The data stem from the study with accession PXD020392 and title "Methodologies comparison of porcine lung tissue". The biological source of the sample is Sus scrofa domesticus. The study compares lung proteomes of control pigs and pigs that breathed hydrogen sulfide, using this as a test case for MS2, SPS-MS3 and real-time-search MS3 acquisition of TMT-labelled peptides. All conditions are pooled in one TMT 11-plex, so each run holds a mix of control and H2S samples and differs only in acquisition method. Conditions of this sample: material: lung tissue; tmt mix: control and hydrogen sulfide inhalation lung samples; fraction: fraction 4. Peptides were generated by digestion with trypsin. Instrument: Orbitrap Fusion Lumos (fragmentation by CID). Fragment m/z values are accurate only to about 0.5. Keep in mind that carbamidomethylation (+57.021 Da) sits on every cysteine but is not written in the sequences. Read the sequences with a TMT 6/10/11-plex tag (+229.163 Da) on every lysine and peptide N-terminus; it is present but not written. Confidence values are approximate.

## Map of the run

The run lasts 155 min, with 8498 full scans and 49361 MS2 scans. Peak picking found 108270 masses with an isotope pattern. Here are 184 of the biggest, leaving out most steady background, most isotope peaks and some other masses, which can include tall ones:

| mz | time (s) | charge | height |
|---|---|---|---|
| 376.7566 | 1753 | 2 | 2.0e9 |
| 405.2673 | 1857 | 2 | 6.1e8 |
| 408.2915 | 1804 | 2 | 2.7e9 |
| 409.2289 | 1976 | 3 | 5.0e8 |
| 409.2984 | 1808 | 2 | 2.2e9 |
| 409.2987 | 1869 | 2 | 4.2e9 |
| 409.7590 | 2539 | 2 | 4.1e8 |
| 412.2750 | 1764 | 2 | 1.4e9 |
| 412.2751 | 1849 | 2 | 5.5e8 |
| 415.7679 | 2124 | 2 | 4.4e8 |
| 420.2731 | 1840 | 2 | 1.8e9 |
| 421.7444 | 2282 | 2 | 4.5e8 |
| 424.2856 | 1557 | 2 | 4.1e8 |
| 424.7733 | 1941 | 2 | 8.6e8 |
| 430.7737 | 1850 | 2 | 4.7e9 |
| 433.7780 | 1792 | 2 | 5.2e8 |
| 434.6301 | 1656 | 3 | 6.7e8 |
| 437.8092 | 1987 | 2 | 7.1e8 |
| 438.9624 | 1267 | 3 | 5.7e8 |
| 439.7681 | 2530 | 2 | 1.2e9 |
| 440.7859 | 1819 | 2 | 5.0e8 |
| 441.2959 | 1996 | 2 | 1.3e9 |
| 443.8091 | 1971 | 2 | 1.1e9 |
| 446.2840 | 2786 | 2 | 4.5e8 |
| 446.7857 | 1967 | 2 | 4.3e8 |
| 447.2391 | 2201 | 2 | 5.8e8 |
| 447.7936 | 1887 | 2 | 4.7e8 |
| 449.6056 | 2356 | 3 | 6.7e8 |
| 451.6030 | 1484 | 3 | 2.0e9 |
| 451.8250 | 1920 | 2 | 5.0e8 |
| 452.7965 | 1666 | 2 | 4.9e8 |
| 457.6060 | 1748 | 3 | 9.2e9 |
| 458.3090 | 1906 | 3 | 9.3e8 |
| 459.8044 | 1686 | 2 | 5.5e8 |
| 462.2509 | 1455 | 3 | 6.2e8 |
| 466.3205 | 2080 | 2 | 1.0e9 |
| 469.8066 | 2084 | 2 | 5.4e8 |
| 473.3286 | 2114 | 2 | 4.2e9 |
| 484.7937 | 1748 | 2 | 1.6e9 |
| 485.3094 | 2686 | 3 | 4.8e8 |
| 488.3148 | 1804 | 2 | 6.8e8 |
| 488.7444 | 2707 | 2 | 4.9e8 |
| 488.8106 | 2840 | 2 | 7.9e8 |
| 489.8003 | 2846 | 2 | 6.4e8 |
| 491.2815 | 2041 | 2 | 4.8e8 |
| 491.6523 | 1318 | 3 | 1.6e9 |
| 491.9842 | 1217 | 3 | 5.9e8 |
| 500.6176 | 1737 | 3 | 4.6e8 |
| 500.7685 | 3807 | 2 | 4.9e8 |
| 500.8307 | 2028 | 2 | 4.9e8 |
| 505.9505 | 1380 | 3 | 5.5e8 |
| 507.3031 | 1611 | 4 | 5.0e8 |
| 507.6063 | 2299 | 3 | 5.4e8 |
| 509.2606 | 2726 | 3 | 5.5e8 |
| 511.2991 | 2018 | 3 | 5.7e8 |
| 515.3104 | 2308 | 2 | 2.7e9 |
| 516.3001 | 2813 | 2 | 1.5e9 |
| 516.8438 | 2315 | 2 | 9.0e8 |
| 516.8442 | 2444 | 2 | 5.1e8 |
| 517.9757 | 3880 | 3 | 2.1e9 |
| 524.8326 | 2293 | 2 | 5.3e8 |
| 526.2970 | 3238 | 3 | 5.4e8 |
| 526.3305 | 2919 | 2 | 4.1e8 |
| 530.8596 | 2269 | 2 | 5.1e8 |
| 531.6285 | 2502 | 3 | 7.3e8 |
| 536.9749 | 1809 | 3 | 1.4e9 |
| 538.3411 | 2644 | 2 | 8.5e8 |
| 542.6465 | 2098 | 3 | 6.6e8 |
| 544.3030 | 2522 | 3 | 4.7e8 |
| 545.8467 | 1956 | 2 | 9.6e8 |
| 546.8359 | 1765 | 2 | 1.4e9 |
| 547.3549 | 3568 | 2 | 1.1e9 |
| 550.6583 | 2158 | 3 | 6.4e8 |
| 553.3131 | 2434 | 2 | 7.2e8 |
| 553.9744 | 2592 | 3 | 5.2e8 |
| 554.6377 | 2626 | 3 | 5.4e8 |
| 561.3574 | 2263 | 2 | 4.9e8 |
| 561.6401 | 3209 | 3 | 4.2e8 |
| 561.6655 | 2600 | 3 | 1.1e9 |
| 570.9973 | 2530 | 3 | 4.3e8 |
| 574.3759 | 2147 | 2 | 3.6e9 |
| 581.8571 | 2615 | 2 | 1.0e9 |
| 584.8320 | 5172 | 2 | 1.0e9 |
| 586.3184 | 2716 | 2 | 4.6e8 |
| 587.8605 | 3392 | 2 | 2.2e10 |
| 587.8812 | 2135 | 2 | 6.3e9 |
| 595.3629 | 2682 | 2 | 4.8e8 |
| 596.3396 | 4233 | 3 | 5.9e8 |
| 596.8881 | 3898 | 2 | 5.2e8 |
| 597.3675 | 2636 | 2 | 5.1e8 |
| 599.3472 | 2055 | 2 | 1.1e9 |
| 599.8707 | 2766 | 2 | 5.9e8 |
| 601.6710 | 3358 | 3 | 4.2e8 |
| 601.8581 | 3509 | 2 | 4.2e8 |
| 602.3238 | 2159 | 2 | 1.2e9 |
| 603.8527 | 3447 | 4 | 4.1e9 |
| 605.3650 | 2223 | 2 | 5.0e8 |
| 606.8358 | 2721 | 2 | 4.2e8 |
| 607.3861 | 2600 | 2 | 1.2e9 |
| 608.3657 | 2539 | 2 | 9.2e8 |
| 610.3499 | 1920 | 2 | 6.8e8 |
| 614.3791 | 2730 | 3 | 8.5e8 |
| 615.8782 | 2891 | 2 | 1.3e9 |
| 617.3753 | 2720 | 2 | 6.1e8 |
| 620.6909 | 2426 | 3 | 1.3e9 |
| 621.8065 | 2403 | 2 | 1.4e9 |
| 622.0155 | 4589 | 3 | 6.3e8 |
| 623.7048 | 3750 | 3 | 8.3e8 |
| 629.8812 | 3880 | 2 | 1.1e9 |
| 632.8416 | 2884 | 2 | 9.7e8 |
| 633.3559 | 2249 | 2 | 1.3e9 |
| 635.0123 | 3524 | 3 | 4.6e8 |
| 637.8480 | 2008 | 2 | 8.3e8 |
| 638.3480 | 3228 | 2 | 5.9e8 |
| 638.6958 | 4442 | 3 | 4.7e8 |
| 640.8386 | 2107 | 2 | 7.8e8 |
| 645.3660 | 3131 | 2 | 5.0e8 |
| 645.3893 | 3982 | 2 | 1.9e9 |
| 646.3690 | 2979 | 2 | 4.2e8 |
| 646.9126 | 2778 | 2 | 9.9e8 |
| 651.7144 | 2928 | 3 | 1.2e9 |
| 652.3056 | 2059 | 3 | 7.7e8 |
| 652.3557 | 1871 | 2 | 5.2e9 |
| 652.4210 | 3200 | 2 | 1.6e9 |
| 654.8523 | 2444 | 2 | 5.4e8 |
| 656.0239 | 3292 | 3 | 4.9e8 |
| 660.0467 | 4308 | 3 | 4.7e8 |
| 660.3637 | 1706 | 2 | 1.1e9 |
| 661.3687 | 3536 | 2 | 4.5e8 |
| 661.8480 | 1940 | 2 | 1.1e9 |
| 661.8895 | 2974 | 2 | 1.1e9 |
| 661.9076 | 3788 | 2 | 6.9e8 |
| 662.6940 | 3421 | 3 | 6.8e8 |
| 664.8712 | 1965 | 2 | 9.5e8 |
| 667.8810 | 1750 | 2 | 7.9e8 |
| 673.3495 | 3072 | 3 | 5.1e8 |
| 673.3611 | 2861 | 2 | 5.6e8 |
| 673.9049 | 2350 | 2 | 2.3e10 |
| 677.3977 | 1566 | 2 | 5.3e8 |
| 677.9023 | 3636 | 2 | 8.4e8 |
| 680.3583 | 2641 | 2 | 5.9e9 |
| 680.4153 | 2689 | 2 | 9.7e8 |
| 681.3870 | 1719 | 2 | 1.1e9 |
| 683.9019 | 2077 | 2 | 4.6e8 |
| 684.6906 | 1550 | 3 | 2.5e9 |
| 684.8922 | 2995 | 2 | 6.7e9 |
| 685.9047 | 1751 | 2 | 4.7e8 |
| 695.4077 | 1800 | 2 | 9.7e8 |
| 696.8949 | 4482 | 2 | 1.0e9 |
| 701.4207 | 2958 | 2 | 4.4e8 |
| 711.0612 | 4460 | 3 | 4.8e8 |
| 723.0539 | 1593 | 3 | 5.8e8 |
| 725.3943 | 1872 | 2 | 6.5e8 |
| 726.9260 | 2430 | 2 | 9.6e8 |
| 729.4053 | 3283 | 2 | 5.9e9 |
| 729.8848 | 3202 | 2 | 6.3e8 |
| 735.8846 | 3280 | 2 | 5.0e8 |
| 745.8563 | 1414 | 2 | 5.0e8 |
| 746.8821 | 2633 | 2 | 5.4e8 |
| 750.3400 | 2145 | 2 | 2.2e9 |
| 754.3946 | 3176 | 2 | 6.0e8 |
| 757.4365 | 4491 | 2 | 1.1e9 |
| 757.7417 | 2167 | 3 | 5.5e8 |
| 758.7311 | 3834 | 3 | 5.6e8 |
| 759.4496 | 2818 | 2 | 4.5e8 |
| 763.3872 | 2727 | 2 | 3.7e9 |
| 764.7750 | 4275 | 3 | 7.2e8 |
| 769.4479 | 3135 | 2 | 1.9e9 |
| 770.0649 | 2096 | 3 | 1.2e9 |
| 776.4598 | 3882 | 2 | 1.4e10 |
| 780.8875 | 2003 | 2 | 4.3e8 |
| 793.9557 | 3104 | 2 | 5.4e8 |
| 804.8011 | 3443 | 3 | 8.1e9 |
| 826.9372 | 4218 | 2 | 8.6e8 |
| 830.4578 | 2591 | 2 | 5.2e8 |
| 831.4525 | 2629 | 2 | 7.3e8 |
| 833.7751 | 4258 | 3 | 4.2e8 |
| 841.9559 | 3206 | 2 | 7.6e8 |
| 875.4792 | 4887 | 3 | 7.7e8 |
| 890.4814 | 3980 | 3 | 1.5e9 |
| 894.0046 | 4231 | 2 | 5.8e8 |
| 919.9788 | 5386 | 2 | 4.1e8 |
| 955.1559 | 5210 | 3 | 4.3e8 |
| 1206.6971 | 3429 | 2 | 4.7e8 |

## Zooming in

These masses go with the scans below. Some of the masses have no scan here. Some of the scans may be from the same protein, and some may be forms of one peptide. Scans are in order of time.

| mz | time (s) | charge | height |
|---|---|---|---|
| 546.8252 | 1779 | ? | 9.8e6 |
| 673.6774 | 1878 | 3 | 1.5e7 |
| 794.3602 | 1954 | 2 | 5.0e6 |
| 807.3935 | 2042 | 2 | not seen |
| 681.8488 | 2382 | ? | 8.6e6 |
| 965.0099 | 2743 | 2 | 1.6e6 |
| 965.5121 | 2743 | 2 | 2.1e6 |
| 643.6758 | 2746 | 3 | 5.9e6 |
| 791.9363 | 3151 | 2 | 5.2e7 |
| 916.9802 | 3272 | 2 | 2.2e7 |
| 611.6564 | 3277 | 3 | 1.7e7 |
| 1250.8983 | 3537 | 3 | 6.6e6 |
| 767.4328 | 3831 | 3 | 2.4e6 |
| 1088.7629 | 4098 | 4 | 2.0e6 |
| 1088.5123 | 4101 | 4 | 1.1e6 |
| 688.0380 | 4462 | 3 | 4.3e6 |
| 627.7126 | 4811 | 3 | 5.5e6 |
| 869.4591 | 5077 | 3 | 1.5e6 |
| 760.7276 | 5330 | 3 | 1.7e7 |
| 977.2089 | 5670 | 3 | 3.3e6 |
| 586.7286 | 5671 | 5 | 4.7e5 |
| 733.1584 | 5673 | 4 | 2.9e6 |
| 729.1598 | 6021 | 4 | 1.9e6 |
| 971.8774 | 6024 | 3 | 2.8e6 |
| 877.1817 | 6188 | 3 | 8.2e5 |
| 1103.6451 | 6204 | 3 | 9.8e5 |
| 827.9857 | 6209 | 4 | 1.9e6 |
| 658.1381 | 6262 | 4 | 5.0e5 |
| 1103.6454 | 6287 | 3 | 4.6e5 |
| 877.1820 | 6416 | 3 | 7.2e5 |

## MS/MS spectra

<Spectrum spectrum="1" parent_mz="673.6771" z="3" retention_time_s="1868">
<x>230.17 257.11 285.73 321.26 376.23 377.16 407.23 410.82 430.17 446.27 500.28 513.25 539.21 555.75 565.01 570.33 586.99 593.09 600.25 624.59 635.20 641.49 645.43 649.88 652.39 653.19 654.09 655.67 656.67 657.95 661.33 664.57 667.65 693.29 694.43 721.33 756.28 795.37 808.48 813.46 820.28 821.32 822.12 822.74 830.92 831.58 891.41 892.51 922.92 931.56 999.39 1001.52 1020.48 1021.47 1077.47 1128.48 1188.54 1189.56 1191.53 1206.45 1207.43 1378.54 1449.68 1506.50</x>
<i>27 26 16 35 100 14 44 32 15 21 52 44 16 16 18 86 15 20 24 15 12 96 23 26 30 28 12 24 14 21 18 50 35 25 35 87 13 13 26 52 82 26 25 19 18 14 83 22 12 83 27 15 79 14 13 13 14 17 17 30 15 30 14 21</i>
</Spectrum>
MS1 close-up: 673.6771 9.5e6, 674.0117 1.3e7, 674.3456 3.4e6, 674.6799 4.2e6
Proposed peptides:
1. AEYQVAEGEGDAGHK | almost certain, 99%
Fragment assignments: 257.11 -> y2²⁺, 285.73 -> y3²⁺, 321.26 -> y4²⁺, 376.23 -> y1, 377.16 -> y1 isotope, 407.23 -> y6²⁺, 410.82 -> b5²⁺, 430.17 -> b2, 500.28 -> y8²⁺, 513.25 -> y2, 539.21 -> b8²⁺, 555.75 -> y9-H2O²⁺, 565.01 -> y9²⁺, 570.33 -> y3, 600.25 -> y10²⁺, 649.88 -> y11²⁺, 667.65 -> parent-H2O³⁺, 693.29 -> a4, 721.33 -> b4, 756.28 -> y5, 795.37 -> y13²⁺ or y6-H2O, 813.46 -> y6, 820.28 -> b5, 821.32 -> b5 isotope, 822.74 -> b14²⁺, 891.41 -> b6, 892.51 -> b6 isotope, 999.39 -> y8, 1020.48 -> b7, 1021.47 -> b7 isotope, 1077.47 -> b8, 1128.48 -> y9, 1188.54 -> b9-H2O, 1206.45 -> b9, 1207.43 -> b9 isotope, 1378.54 -> b11, 1449.68 -> b12, 1506.50 -> b13

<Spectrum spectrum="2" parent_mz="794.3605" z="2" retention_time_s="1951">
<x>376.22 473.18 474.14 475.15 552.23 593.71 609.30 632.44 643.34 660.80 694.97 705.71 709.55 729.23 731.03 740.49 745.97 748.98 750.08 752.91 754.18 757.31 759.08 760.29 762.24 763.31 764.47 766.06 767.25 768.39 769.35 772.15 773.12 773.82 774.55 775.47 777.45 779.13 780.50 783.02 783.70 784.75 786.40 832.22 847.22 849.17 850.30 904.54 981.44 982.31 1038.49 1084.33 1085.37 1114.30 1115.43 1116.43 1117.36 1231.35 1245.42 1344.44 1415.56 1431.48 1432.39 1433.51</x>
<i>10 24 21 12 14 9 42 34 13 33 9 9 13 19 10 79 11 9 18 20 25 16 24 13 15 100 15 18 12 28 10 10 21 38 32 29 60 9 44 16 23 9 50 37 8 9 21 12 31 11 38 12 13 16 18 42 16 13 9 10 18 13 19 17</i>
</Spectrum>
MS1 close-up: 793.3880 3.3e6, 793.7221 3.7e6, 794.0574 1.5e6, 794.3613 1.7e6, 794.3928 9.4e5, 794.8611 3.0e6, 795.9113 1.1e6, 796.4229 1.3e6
Proposed peptides:
1. EDTSEYECVAR | about even, 60%
Fragment assignments: 1114.30 -> y9

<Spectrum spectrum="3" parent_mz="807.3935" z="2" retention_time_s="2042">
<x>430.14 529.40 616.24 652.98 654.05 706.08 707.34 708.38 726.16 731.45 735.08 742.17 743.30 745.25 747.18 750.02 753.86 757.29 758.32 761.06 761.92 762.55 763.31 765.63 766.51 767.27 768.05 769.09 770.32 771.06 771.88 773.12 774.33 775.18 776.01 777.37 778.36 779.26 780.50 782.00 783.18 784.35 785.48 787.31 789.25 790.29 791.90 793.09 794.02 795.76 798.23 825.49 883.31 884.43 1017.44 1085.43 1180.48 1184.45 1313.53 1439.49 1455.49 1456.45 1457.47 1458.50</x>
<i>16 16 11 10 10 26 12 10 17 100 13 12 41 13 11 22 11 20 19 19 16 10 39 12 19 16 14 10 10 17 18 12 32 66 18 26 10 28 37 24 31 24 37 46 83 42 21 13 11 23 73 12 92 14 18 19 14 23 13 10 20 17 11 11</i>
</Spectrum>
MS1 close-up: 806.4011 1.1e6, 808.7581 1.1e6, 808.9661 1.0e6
Proposed peptides:
1. AEVSDTGQYVCR | almost certain, 99%
Fragment assignments: 430.14 -> b2, 529.40 -> b3, 616.24 -> b4, 707.34 -> y5-H2O, 731.45 -> b5, 798.23 -> parent-H2O²⁺, 883.31 -> y7, 884.43 -> y7 isotope, 1017.44 -> b8, 1085.43 -> y9, 1180.48 -> b9, 1184.45 -> y10, 1313.53 -> y11, 1439.49 -> b11

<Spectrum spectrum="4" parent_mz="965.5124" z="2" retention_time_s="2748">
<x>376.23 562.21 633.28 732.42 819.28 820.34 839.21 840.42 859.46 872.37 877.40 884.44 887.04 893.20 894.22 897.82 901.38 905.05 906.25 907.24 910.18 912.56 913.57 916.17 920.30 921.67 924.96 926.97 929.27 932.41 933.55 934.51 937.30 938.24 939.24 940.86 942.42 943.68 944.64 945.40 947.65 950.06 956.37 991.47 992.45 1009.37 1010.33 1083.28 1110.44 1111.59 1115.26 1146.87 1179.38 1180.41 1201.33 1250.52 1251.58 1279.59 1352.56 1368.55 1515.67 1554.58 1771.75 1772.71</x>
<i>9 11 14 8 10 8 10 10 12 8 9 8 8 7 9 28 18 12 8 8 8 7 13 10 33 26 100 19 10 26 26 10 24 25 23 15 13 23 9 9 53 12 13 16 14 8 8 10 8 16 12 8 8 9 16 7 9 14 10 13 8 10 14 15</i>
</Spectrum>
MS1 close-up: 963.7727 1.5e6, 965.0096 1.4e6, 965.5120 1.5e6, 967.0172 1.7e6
Proposed peptides:
1. GQYTCVATSVAGEK selected as M+1 | almost certain, 98%
Fragment assignments: 376.23 -> y1, 562.21 -> y3, 633.28 -> y4, 732.42 -> y5, 819.28 -> y6, 839.21 -> b5, 910.18 -> a6, 920.30 -> y7, 938.24 -> b6, 991.47 -> y8, 1009.37 -> b7, 1110.44 -> b8, 1179.38 -> b9-H2O, 1180.41 -> b9-NH3, 1250.52 -> y10, 1279.59 -> b10-NH3

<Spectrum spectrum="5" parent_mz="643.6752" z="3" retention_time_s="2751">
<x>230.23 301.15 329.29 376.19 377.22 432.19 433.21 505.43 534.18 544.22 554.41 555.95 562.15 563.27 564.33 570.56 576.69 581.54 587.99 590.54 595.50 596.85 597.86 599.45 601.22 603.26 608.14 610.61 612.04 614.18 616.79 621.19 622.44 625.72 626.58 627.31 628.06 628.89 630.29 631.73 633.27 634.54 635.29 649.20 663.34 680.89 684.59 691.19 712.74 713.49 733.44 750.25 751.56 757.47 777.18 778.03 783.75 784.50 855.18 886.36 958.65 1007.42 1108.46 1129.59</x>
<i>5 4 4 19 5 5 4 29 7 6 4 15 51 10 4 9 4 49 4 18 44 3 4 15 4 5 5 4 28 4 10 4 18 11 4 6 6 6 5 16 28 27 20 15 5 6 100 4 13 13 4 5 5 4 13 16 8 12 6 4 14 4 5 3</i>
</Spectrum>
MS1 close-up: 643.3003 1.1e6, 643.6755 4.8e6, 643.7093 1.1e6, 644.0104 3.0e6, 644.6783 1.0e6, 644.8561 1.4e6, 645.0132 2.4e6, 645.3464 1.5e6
Proposed peptides:
1. GQYTCVATSVAGEK | highly likely, 90%
Fragment assignments: 376.19 -> y1, 377.22 -> y1 isotope, 505.43 -> b7²⁺ or y2, 544.22 -> y3-H2O, 555.95 -> b8²⁺, 562.15 -> y3, 563.27 -> y3 isotope, 599.45 -> b9²⁺, 616.79 -> y10-H2O²⁺, 625.72 -> y10²⁺, 633.27 -> y4, 649.20 -> b10²⁺, 684.59 -> b11²⁺, 712.74 -> b12²⁺, 777.18 -> b13²⁺

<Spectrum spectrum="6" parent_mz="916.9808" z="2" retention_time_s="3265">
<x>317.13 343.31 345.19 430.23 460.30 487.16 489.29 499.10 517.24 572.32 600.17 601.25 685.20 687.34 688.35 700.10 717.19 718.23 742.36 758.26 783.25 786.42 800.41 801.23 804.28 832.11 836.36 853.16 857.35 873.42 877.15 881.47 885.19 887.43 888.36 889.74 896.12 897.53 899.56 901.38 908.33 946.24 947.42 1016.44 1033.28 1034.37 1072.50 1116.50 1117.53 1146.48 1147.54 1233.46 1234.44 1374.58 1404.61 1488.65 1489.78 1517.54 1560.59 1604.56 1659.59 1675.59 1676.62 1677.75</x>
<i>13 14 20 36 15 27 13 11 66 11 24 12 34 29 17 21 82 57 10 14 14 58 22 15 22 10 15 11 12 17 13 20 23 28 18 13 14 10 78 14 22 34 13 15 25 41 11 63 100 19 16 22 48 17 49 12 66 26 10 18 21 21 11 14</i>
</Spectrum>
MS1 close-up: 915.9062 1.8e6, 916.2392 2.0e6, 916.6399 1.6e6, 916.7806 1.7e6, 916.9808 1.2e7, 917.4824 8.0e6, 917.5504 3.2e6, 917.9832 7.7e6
Proposed peptides:
1. SLGLSLSGGDQEDAVR | almost certain, 99%
Fragment assignments: 317.13 -> b1, 345.19 -> y3, 430.23 -> b2, 460.30 -> y4, 487.16 -> b3, 517.24 -> y10²⁺, 572.32 -> a4, 600.17 -> b4, 601.25 -> b4 isotope, 687.34 -> b5, 717.19 -> y6, 800.41 -> b6, 887.43 -> b7, 888.36 -> b7 isotope, 946.24 -> y9, 947.42 -> y9 isotope, 1033.28 -> y10, 1116.50 -> b10, 1146.48 -> y11, 1147.54 -> y11 isotope, 1233.46 -> y12, 1488.65 -> b13

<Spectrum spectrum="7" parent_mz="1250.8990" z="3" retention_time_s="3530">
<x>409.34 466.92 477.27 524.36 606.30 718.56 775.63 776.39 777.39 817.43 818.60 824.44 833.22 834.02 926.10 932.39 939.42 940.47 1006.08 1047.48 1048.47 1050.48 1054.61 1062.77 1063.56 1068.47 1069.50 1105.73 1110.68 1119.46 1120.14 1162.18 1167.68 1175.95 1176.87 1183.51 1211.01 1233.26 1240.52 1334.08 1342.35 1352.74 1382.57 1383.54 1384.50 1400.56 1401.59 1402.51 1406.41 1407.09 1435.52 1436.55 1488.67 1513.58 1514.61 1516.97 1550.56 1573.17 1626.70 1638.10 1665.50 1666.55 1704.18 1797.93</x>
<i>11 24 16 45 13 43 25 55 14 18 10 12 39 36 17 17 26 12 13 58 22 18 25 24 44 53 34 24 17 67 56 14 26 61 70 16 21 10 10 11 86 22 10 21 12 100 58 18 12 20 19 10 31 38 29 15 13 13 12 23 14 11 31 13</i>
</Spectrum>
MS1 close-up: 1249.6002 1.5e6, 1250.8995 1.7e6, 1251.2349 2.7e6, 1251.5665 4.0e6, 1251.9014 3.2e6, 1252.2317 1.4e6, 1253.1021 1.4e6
Proposed peptides:
1. DKDDDGSEDDDANCNLICGDEYGLETK | almost certain, 99%
Fragment assignments: 409.34 -> b3²⁺, 466.92 -> b4²⁺, 477.27 -> y2, 524.36 -> b5²⁺, 606.30 -> y3, 718.56 -> b9²⁺, 776.39 -> y5, 777.39 -> y5 isotope, 817.43 -> b3, 818.60 -> b3 isotope, 833.22 -> b11²⁺, 926.10 -> b13²⁺, 932.39 -> b4, 939.42 -> y6, 940.47 -> y6 isotope, 1006.08 -> b14²⁺, 1047.48 -> b5, 1048.47 -> b5 isotope, 1050.48 -> y7-H2O, 1062.77 -> b15²⁺, 1068.47 -> y7, 1069.50 -> y7 isotope, 1119.46 -> b16²⁺, 1175.95 -> b17²⁺, 1183.51 -> y8, 1240.52 -> y9, 1342.35 -> b20²⁺, 1352.74 -> y22²⁺, 1382.57 -> y10-H2O, 1383.54 -> y10-NH3, 1384.50 -> y10-NH3 isotope, 1400.56 -> y10, 1401.59 -> y10 isotope, 1406.41 -> b21²⁺, 1435.52 -> b9, 1436.55 -> b9 isotope, 1513.58 -> y11, 1514.61 -> y11 isotope, 1516.97 -> b23²⁺ or y25-NH3²⁺, 1550.56 -> b10, 1573.17 -> b24²⁺, 1626.70 -> y12, 1638.10 -> b25²⁺, 1665.50 -> b11, 1666.55 -> b11 isotope, 1704.18 -> y26²⁺

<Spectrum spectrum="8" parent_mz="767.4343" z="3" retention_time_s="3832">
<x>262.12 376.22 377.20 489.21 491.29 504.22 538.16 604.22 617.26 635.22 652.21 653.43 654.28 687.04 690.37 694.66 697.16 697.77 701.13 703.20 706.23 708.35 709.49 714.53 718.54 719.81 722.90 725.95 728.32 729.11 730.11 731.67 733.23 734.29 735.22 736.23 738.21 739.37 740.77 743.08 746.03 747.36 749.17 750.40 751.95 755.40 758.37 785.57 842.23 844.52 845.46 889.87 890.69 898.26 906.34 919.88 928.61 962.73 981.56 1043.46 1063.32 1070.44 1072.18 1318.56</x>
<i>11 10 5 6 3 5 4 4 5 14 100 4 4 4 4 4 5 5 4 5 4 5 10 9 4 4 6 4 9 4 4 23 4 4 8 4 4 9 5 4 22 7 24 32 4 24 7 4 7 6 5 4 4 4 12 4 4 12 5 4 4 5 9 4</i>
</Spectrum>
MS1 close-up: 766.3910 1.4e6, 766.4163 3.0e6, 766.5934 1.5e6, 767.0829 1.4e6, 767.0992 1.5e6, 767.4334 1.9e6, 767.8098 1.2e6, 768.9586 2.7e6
Proposed peptides:
1. VDTNSPSIFQHLNQLK selected as M+1 | almost certain, 99%
Fragment assignments: 376.22 -> y1, 489.21 -> y2, 617.26 -> y3, 728.32 -> b11²⁺ or b5-H2O, 844.52 -> y5, 906.34 -> b14²⁺, 928.61 -> y14²⁺, 962.73 -> b15²⁺, 981.56 -> y6, 1043.46 -> b8, 1318.56 -> b10

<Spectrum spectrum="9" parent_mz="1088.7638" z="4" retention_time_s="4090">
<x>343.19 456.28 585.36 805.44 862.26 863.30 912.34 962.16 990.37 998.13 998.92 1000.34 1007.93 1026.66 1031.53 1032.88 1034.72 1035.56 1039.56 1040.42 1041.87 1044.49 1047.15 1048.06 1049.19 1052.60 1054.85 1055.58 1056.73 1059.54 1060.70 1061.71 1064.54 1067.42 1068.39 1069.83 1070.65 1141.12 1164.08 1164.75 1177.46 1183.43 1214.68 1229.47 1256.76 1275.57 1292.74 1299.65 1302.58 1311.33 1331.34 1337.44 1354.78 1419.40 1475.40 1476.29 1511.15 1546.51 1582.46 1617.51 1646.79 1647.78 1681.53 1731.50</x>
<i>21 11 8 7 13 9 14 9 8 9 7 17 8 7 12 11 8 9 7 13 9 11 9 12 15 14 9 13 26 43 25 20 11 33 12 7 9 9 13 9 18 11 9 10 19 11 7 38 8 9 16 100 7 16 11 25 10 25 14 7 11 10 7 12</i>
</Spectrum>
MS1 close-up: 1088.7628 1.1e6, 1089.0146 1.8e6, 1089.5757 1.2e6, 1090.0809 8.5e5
Proposed peptides:
1. EPLDDLFPNDDDDPGQGIQQQHSSAAAAAQQGGYEIPAR selected as M+1 | highly likely, 85%
Fragment assignments: 343.19 -> y3, 456.28 -> y4 or b2, 585.36 -> y5, 805.44 -> y7, 862.26 -> y8, 863.30 -> y8 isotope, 912.34 -> b6, 990.37 -> y9, 1031.53 -> a7, 1035.56 -> b17²⁺, 1059.54 -> b7, 1060.70 -> b7 isotope, 1299.65 -> y37³⁺, 1311.33 -> y26²⁺, 1475.40 -> b25²⁺, 1511.15 -> b26²⁺, 1546.51 -> b27²⁺, 1617.51 -> b29²⁺, 1646.79 -> y32²⁺, 1681.53 -> b30²⁺

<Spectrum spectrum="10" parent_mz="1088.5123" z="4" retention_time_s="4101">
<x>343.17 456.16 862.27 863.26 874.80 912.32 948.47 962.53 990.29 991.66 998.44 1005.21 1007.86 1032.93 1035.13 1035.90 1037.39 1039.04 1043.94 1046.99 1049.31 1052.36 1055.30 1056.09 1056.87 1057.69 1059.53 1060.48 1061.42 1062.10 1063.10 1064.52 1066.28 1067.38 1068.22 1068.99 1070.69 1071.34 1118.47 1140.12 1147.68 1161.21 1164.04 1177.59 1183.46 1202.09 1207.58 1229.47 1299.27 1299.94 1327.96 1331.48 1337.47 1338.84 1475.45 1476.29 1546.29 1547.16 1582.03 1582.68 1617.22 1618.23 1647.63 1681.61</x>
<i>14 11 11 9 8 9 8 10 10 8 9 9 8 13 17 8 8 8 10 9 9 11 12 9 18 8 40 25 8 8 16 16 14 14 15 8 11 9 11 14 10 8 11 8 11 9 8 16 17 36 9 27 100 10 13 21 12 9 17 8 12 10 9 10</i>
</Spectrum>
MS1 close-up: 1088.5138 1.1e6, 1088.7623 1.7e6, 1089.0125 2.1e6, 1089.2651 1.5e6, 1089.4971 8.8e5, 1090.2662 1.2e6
Proposed peptides:
1. EPLDDLFPNDDDDPGQGIQQQHSSAAAAAQQGGYEIPAR | highly likely, 90%
Fragment assignments: 343.17 -> y3, 456.16 -> y4 or b2, 862.27 -> y8, 874.80 -> y26³⁺, 912.32 -> b6, 990.29 -> y9, 1059.53 -> b7, 1060.48 -> b7 isotope, 1118.47 -> y10, 1161.21 -> y23-H2O²⁺, 1331.48 -> y13, 1546.29 -> b27²⁺, 1582.03 -> b28²⁺, 1617.22 -> b29²⁺, 1647.63 -> y17, 1681.61 -> b30²⁺

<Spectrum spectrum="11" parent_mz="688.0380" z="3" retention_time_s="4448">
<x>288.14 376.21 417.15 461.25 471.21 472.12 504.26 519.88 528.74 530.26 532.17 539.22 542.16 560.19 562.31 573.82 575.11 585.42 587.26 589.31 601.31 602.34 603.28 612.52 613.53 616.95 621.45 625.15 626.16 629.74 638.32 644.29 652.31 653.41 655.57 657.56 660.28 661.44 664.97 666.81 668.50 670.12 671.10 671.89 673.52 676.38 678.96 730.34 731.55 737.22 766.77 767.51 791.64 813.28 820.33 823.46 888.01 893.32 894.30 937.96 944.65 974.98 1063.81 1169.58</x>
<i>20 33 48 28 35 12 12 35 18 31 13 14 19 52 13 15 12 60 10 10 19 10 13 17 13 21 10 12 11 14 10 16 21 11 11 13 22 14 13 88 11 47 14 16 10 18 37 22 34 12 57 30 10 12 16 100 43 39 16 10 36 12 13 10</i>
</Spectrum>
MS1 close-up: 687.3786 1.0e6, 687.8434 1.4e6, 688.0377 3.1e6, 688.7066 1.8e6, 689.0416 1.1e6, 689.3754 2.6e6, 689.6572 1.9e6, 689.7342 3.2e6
Proposed peptides:
1. DGSPVASFANGIQVLSGGR selected as M+1 | about even, 55%
Fragment assignments: 376.21 -> y4, 461.25 -> a3, 471.21 -> b3-H2O or y5-H2O, 616.95 -> b11²⁺, 673.52 -> b12²⁺

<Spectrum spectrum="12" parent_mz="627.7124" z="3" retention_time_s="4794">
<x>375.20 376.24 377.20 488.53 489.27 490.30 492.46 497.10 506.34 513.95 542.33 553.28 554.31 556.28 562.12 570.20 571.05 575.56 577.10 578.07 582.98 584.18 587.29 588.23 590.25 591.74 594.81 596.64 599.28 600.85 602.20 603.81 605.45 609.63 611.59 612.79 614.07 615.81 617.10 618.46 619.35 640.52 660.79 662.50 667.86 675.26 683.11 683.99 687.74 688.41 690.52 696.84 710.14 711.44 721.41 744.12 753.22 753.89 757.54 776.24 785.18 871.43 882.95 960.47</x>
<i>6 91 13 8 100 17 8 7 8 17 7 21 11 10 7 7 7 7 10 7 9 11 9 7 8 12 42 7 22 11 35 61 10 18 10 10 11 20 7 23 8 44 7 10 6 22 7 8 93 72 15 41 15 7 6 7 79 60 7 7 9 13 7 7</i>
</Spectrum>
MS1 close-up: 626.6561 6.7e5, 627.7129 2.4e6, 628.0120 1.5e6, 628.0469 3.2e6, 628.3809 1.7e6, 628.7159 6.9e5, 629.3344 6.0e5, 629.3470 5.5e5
Proposed peptides:
1. SDAVPPPVITWLK | almost certain, 99%
Fragment assignments: 376.24 -> y1, 377.20 -> y1 isotope, 489.27 -> y2, 490.30 -> y2 isotope, 553.28 -> b9²⁺, 584.18 -> b4-H2O, 591.74 -> y8²⁺, 594.81 -> b10-H2O²⁺, 602.20 -> b4, 603.81 -> b10²⁺, 640.52 -> y9²⁺, 675.26 -> y3, 687.74 -> b11-H2O²⁺, 696.84 -> b11²⁺, 753.22 -> b12²⁺, 871.43 -> y5-H2O

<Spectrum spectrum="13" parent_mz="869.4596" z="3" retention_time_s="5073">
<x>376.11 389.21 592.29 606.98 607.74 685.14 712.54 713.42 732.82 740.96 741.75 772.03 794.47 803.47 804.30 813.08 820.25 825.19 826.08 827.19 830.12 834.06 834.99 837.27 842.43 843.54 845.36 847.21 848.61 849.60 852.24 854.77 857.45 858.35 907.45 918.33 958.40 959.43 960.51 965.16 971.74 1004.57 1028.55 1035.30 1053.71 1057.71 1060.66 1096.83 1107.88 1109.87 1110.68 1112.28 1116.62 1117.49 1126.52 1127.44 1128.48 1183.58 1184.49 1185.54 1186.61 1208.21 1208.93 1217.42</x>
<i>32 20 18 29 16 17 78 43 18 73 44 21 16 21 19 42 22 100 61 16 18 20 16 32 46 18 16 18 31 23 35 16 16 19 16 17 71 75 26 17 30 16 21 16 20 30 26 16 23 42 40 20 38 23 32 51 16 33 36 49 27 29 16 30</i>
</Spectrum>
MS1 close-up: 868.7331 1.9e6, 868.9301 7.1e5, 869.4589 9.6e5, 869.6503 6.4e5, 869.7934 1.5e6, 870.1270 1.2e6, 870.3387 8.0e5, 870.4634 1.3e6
Proposed peptides:
1. VLNTDWPAGPSPDPEEALVTLR | about even, 60%
Fragment assignments: 389.21 -> y3, 712.54 -> y13²⁺, 732.82 -> b12²⁺, 740.96 -> y14²⁺, 825.19 -> y16²⁺, 918.33 -> y17²⁺, 958.40 -> b6, 1109.87 -> b19²⁺, 1126.52 -> b8, 1183.58 -> b9

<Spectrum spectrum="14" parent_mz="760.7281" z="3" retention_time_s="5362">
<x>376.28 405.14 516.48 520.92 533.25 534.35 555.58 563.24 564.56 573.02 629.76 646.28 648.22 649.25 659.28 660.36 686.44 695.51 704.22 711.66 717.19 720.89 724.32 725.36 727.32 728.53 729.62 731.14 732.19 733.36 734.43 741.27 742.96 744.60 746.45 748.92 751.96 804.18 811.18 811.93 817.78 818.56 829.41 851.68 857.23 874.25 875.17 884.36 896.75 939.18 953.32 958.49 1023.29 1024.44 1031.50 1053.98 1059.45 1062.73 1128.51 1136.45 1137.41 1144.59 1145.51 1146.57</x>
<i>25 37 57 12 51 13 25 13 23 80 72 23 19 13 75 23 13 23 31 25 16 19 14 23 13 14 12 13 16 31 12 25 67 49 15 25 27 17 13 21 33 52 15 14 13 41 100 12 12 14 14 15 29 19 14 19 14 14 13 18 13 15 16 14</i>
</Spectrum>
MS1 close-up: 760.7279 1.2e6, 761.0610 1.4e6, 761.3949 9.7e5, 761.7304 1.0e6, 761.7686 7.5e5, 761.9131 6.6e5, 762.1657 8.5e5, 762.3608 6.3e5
Proposed peptides:
1. TTQVPQFILDDFIQN(+0.98)DR | about even, 50%
2. TTQVPQFILDDFIQ(+0.98)NDR | about even, 40%
The doubt is over which residue is modified.
Fragment assignments (first sequence): 405.14 -> y3, 533.25 -> y4, 534.35 -> y4 isotope, 573.02 -> b8²⁺, 629.76 -> b9²⁺, 646.28 -> y5, 659.28 -> b4, 660.36 -> b4 isotope, 744.60 -> b11²⁺, 817.78 -> b12²⁺, 874.25 -> b13²⁺, 884.36 -> b6, 1023.29 -> y8, 1024.44 -> y8 isotope, 1031.50 -> b7, 1136.45 -> y9, 1137.41 -> y9 isotope, 1144.59 -> b8

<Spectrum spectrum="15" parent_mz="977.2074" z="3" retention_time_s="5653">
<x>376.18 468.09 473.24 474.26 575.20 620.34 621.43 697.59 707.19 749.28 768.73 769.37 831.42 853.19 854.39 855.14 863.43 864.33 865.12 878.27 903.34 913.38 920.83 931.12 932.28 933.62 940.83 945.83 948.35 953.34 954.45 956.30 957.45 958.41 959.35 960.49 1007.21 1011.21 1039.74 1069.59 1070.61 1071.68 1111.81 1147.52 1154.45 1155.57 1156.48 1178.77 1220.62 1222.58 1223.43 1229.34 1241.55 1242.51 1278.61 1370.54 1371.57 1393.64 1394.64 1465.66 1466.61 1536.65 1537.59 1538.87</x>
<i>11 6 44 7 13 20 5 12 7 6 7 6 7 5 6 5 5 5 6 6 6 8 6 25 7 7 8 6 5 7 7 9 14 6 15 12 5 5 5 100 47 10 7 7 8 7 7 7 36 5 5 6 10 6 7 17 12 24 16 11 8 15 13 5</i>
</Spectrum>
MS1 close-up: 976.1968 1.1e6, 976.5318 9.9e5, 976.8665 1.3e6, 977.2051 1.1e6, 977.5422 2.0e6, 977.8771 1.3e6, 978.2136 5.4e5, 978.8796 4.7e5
Proposed peptides:
1. M(+15.99)VVPGALGVPADLAPVDVEFSFPK | highly likely, 90%
Fragment assignments: 376.18 -> y1, 473.24 -> y2, 474.26 -> y2 isotope, 575.20 -> b3, 620.34 -> y3, 621.43 -> y3 isotope, 697.59 -> y10²⁺, 707.19 -> y4, 854.39 -> y5, 913.38 -> b7, 931.12 -> y15²⁺, 1069.59 -> b9, 1070.61 -> b9 isotope, 1278.61 -> y9-H2O, 1393.64 -> y10, 1394.64 -> y10 isotope, 1465.66 -> b13, 1466.61 -> b13 isotope, 1536.65 -> b14, 1537.59 -> b14 isotope

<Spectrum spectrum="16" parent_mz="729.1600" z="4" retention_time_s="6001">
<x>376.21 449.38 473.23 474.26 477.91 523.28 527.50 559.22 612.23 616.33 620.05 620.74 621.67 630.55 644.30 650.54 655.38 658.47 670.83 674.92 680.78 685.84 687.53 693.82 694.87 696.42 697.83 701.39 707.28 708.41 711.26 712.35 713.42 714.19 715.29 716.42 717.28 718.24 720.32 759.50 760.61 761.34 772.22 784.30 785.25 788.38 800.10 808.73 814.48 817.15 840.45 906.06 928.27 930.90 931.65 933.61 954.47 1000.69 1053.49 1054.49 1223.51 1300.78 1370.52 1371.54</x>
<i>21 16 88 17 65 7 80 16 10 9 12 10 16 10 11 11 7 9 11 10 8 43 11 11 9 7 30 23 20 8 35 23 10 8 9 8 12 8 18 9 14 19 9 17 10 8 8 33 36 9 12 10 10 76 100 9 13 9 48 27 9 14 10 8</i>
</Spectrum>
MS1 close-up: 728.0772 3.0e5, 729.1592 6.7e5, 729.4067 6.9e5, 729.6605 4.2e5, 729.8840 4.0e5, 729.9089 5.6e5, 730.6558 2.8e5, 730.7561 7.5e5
Against scan 15, the neutral mass is about 15.99 Da lighter. Shared peaks include scan 15's y1, y2, y4 and y15²⁺. Moved by the same mass: that scan's b3 to 559.22, b9 to 1053.49.
Proposed peptides:
1. MVVPGALGVPADLAPVDVEFSFPK | highly likely, 90%
Fragment assignments: 376.21 -> y1, 473.23 -> y2, 474.26 -> y2 isotope, 477.91 -> b8²⁺, 559.22 -> b3, 707.28 -> y4, 708.41 -> y4 isotope, 761.34 -> b14²⁺, 784.30 -> b6, 785.25 -> b6 isotope, 930.90 -> y15²⁺, 954.47 -> b8, 1053.49 -> b9, 1054.49 -> b9 isotope

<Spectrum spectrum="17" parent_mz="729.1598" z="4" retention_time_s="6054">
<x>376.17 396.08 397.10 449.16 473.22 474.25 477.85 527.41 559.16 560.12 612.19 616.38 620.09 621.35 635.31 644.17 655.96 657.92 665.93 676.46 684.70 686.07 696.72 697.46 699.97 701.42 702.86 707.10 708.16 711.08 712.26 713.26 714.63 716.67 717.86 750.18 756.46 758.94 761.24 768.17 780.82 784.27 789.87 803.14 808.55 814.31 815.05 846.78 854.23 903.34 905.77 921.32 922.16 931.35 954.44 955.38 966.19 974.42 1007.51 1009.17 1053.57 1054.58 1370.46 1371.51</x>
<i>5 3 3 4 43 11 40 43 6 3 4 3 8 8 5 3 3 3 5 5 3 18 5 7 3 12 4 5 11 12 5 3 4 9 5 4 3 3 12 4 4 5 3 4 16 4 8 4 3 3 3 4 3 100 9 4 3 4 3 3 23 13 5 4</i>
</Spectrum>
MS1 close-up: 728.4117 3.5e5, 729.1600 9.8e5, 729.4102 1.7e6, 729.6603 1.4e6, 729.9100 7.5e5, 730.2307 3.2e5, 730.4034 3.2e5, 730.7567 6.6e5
The same precursor as scan 16. The peaks in common include scan 16's b6, b8, b8²⁺, b9, b14²⁺, y1, y2 and y15²⁺.
Proposed peptides:
1. MVVPGALGVPADLAPVDVEFSFPK | almost certain, 99%
Fragment assignments: 376.17 -> y1, 473.22 -> y2, 474.25 -> y2 isotope, 477.85 -> b8²⁺, 527.41 -> b9²⁺, 559.16 -> b3, 620.09 -> y3, 716.67 -> b13-H2O²⁺ or b13-NH3²⁺, 761.24 -> b14²⁺, 784.27 -> b6, 846.78 -> y13²⁺, 854.23 -> y5, 931.35 -> y15²⁺, 954.44 -> b8, 955.38 -> b8 isotope, 1009.17 -> y17²⁺, 1053.57 -> b9, 1054.58 -> b9 isotope

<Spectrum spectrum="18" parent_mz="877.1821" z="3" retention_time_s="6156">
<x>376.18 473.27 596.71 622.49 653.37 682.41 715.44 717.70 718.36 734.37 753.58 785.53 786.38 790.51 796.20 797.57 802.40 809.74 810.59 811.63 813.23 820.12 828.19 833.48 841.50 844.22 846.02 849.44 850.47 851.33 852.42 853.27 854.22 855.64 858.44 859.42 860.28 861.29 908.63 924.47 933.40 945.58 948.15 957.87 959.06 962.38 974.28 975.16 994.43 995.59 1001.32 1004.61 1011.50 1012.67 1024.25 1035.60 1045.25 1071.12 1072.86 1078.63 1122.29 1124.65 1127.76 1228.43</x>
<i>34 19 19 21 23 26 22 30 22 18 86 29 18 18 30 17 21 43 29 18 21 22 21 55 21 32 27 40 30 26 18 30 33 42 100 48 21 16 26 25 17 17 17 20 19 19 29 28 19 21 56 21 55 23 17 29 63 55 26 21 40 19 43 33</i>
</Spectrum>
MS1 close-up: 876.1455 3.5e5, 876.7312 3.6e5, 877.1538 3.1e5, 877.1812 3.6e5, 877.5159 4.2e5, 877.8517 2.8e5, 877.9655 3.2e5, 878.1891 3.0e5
Proposed peptides:
1. KFESEILEAISQNPVVIVR | almost certain, 99%
Fragment assignments: 653.37 -> b7²⁺, 682.41 -> y6, 734.37 -> b2, 753.58 -> b9²⁺, 809.74 -> b10²⁺, 853.27 -> b11²⁺, 908.63 -> b12-H2O²⁺, 924.47 -> y8, 1011.50 -> y9, 1012.67 -> y9 isotope, 1072.86 -> b15²⁺, 1122.29 -> b16²⁺, 1124.65 -> y10, 1228.43 -> b18²⁺

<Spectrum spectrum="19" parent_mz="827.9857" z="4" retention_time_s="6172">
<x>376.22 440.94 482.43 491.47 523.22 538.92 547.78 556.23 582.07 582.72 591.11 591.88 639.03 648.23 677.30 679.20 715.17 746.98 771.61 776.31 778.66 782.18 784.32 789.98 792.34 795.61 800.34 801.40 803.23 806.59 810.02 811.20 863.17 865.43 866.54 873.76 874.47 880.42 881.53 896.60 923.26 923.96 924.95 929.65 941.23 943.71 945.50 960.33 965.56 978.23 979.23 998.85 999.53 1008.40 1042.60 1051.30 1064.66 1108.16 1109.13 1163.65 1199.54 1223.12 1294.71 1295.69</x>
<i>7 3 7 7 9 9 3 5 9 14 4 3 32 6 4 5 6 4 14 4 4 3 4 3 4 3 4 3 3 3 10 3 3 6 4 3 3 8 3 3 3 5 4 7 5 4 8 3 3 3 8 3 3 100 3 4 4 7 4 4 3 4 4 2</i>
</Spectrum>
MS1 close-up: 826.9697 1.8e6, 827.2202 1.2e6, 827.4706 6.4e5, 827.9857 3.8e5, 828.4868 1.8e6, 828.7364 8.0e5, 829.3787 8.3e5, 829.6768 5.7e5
Proposed peptides:
1. VQVPQVTLSLPGAQVVGSELLVGEGVFK | highly likely, 90%
Fragment assignments: 376.22 -> y1, 523.22 -> y2, 538.92 -> b8-H2O²⁺ or y8²⁺, 556.23 -> b3, 639.03 -> b10-H2O²⁺, 865.43 -> y6, 866.54 -> y6 isotope, 880.42 -> b6, 881.53 -> b6 isotope, 1008.40 -> y18²⁺, 1064.66 -> y19²⁺, 1294.71 -> b10, 1295.69 -> b10 isotope

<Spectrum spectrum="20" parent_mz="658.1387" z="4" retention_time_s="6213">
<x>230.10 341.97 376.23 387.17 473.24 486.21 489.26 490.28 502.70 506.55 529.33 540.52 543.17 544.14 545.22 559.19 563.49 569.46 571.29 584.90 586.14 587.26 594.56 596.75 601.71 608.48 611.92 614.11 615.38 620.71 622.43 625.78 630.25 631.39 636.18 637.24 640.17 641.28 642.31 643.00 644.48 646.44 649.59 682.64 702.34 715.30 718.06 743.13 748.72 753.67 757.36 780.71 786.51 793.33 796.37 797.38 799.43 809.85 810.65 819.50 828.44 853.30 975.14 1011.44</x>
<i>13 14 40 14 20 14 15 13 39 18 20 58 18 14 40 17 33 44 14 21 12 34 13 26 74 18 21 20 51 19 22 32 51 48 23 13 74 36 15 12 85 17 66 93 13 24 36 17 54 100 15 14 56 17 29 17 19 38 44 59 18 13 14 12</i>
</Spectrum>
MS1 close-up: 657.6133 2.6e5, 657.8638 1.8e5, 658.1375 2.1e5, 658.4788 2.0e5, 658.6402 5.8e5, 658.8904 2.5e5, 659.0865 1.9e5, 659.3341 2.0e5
The same neutral mass as scan 18, in a different charge state. The peaks in common include that scan's b9²⁺, b10²⁺, b11²⁺ and y9.
Proposed peptides:
1. KFESEILEAISQNPVVIVR | almost certain, 99%
Fragment assignments: 387.17 -> y3, 486.21 -> y4, 506.55 -> y9²⁺, 540.52 -> b5²⁺, 587.26 -> b1, 596.75 -> b6²⁺, 718.06 -> b8²⁺, 753.67 -> b9²⁺, 796.37 -> y7, 797.38 -> y7 isotope, 809.85 -> b10²⁺, 853.30 -> b11²⁺, 1011.44 -> y9

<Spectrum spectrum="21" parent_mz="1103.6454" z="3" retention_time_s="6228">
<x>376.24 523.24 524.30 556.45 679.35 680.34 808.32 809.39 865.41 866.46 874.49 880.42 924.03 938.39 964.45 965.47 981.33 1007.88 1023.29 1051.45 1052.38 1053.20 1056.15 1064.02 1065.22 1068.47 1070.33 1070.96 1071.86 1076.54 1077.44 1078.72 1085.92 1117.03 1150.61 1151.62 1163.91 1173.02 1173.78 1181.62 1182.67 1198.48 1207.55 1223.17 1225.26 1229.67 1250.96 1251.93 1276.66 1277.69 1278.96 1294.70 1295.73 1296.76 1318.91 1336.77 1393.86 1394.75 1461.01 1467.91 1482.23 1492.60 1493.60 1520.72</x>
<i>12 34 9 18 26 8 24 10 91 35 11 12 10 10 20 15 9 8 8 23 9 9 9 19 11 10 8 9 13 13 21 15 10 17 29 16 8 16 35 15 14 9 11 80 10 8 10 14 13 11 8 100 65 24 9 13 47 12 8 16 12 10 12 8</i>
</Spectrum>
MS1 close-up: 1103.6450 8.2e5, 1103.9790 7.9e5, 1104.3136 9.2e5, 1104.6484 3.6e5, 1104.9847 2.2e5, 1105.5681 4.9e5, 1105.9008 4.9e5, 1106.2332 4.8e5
The same neutral mass as scan 19, in a different charge state. Recurring here: that scan's b6, b10, y1, y2 and y6.
Proposed peptides:
1. VQVPQVTLSLPGAQVVGSELLVGEGVFK | highly likely, 90%
Fragment assignments: 376.24 -> y1, 523.24 -> y2, 524.30 -> y2 isotope, 679.35 -> y4, 680.34 -> y4 isotope, 808.32 -> y5, 809.39 -> y5 isotope, 865.41 -> y6, 866.46 -> y6 isotope, 880.42 -> b6, 964.45 -> y7, 965.47 -> y7 isotope, 1007.88 -> y18²⁺, 1076.54 -> b8-H2O, 1117.03 -> b20²⁺, 1173.02 -> b21²⁺, 1181.62 -> b9, 1182.67 -> b9 isotope, 1223.17 -> b22²⁺, 1276.66 -> b10-H2O, 1294.70 -> b10, 1295.73 -> b10 isotope, 1393.86 -> b26²⁺

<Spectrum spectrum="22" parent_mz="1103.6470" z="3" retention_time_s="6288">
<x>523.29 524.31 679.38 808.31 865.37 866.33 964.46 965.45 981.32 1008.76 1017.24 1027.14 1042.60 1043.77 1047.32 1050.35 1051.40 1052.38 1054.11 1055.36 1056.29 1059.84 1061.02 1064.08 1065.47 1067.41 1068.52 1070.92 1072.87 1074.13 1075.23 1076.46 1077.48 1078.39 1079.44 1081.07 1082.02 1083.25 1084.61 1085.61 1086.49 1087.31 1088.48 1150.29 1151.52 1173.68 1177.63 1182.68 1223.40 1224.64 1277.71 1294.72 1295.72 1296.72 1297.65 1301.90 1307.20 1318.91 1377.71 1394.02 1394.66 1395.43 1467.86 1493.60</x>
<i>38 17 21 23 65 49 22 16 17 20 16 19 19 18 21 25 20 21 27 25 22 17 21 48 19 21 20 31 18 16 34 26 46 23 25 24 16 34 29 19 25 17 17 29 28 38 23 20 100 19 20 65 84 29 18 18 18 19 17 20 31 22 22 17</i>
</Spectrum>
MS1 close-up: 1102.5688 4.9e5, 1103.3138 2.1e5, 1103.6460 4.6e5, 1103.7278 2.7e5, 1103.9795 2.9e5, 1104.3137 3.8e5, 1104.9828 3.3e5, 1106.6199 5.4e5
Same precursor as scan 21. The peaks in common include that scan's b10, b26²⁺, y2, y4, y5, y6 and y7.
Proposed peptides:
1. VQVPQVTLSLPGAQVVGSELLVGEGVFK | highly likely, 90%
Fragment assignments: 523.29 -> y2, 524.31 -> y2 isotope, 679.38 -> y4, 808.31 -> y5, 865.37 -> y6, 964.46 -> y7, 965.45 -> y7 isotope, 981.32 -> b7, 1077.48 -> y8, 1078.39 -> y8 isotope, 1173.68 -> b21²⁺ or y9-NH3, 1277.71 -> b10-NH3, 1294.72 -> b10, 1377.71 -> y25²⁺, 1394.02 -> b26²⁺

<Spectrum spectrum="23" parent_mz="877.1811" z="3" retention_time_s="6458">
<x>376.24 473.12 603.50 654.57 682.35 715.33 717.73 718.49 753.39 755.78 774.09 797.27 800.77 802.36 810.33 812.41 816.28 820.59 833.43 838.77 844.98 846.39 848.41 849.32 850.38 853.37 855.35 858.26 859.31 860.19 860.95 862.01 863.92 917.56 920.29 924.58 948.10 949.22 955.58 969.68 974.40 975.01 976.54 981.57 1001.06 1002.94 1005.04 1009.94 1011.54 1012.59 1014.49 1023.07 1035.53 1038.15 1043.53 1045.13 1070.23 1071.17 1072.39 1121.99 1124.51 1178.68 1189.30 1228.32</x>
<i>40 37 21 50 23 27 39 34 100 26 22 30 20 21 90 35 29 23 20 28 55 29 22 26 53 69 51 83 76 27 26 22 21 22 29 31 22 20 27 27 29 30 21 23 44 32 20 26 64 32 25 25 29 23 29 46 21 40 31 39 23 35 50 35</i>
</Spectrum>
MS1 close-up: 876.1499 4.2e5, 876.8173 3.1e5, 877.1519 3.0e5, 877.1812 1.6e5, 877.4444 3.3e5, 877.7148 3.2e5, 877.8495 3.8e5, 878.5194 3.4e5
The same precursor as scan 18, but 5 min later. The peaks in common include that scan's b9²⁺, b11²⁺, b16²⁺, b18²⁺, y6, y8, y9 and y10.
Proposed peptides:
1. KFESEILEAISQNPVVIVR | almost certain, 99%
Fragment assignments: 682.35 -> y6, 753.39 -> b9²⁺, 810.33 -> b10²⁺, 853.37 -> b11²⁺, 917.56 -> b12²⁺, 924.58 -> y8, 975.01 -> b13²⁺, 1011.54 -> y9, 1012.59 -> y9 isotope, 1023.07 -> b14²⁺, 1121.99 -> b16²⁺, 1124.51 -> y10, 1178.68 -> b17²⁺, 1228.32 -> b18²⁺

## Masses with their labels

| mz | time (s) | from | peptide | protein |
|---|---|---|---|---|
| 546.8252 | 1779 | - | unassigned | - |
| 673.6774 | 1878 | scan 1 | AEYQVAEGEGDAGHK | PRX |
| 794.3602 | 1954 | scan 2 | EDTSEYECVAR (uncertain) | HMCN1, if the peptide is right |
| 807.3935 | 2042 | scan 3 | AEVSDTGQYVCR | HMCN1 |
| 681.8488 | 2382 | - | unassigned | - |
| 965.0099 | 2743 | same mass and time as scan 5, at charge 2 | GQYTCVATSVAGEK | HMCN1 |
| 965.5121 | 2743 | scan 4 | GQYTCVATSVAGEK selected as M+1 | HMCN1 |
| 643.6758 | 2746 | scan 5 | GQYTCVATSVAGEK | HMCN1 |
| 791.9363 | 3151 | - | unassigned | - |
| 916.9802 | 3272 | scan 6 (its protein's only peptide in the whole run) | SLGLSLSGGDQEDAVR | NAGK (rests on one peptide) |
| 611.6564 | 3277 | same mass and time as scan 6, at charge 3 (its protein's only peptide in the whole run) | SLGLSLSGGDQEDAVR | NAGK (rests on one peptide) |
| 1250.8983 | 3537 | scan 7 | DKDDDGSEDDDANCNLICGDEYGLETK | DHX9 |
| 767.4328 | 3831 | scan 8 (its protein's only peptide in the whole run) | VDTNSPSIFQHLNQLK selected as M+1 | Neurobeachin-like protein 2 (A0A480TAC2) (rests on one peptide) |
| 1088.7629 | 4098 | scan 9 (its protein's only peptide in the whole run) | EPLDDLFPNDDDDPGQGIQQQHSSAAAAAQQGGYEIPAR selected as M+1 | Kinesin light chain (A0A8D1ZHX1) (rests on one peptide) |
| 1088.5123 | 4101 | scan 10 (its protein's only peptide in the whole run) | EPLDDLFPNDDDDPGQGIQQQHSSAAAAAQQGGYEIPAR | Kinesin light chain (A0A8D1ZHX1) (rests on one peptide) |
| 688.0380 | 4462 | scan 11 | DGSPVASFANGIQVLSGGR selected as M+1 (uncertain) | HMCN1, if the peptide is right |
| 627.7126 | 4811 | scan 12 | SDAVPPPVITWLK | HMCN1 |
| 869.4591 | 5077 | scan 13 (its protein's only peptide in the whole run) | VLNTDWPAGPSPDPEEALVTLR (uncertain) | Neurobeachin-like protein 2 (A0A480TAC2), if the peptide is right (rests on one peptide) |
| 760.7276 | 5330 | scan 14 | TTQVPQFILDDFIQN(+0.98)DR (site uncertain) | DHX9 |
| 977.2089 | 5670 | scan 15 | M(+15.99)VVPGALGVPADLAPVDVEFSFPK | PRX |
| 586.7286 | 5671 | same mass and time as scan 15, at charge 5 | M(+15.99)VVPGALGVPADLAPVDVEFSFPK | PRX |
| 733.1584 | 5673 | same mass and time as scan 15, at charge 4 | M(+15.99)VVPGALGVPADLAPVDVEFSFPK | PRX |
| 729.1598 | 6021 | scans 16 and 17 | MVVPGALGVPADLAPVDVEFSFPK | PRX |
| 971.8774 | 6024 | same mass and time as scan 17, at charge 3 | MVVPGALGVPADLAPVDVEFSFPK | PRX |
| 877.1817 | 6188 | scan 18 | KFESEILEAISQNPVVIVR | DHX9 |
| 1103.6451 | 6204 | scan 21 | VQVPQVTLSLPGAQVVGSELLVGEGVFK | PRX |
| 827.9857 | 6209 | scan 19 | VQVPQVTLSLPGAQVVGSELLVGEGVFK | PRX |
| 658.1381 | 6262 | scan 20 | KFESEILEAISQNPVVIVR | DHX9 |
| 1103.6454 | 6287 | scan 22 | VQVPQVTLSLPGAQVVGSELLVGEGVFK | PRX |
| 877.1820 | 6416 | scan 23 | KFESEILEAISQNPVVIVR | DHX9 |

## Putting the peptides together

- Scans 1, 15, 16, 17, 19, 21 and 22: 3 peptides of Periaxin (PRX, A0A8D1Q964). These scans cover residues 140-163, 1152-1179 and 1252-1266 of its 1421 residues.
- Scans 3, 4, 5 and 12: 3 peptides of Hemicentin-1 (HMCN1, A0A287BDY5). These scans cover residues 1709-1722, 3121-3132 and 3646-3658 of its 5636 residues. Scans 2 and 11 may belong here too.
- Scans 7, 14, 18, 20 and 23: 3 peptides of ATP-dependent RNA helicase A (DHX9, A0A8D1SV51). These scans cover residues 388-406, 414-430 and 591-617 of its 1408 residues.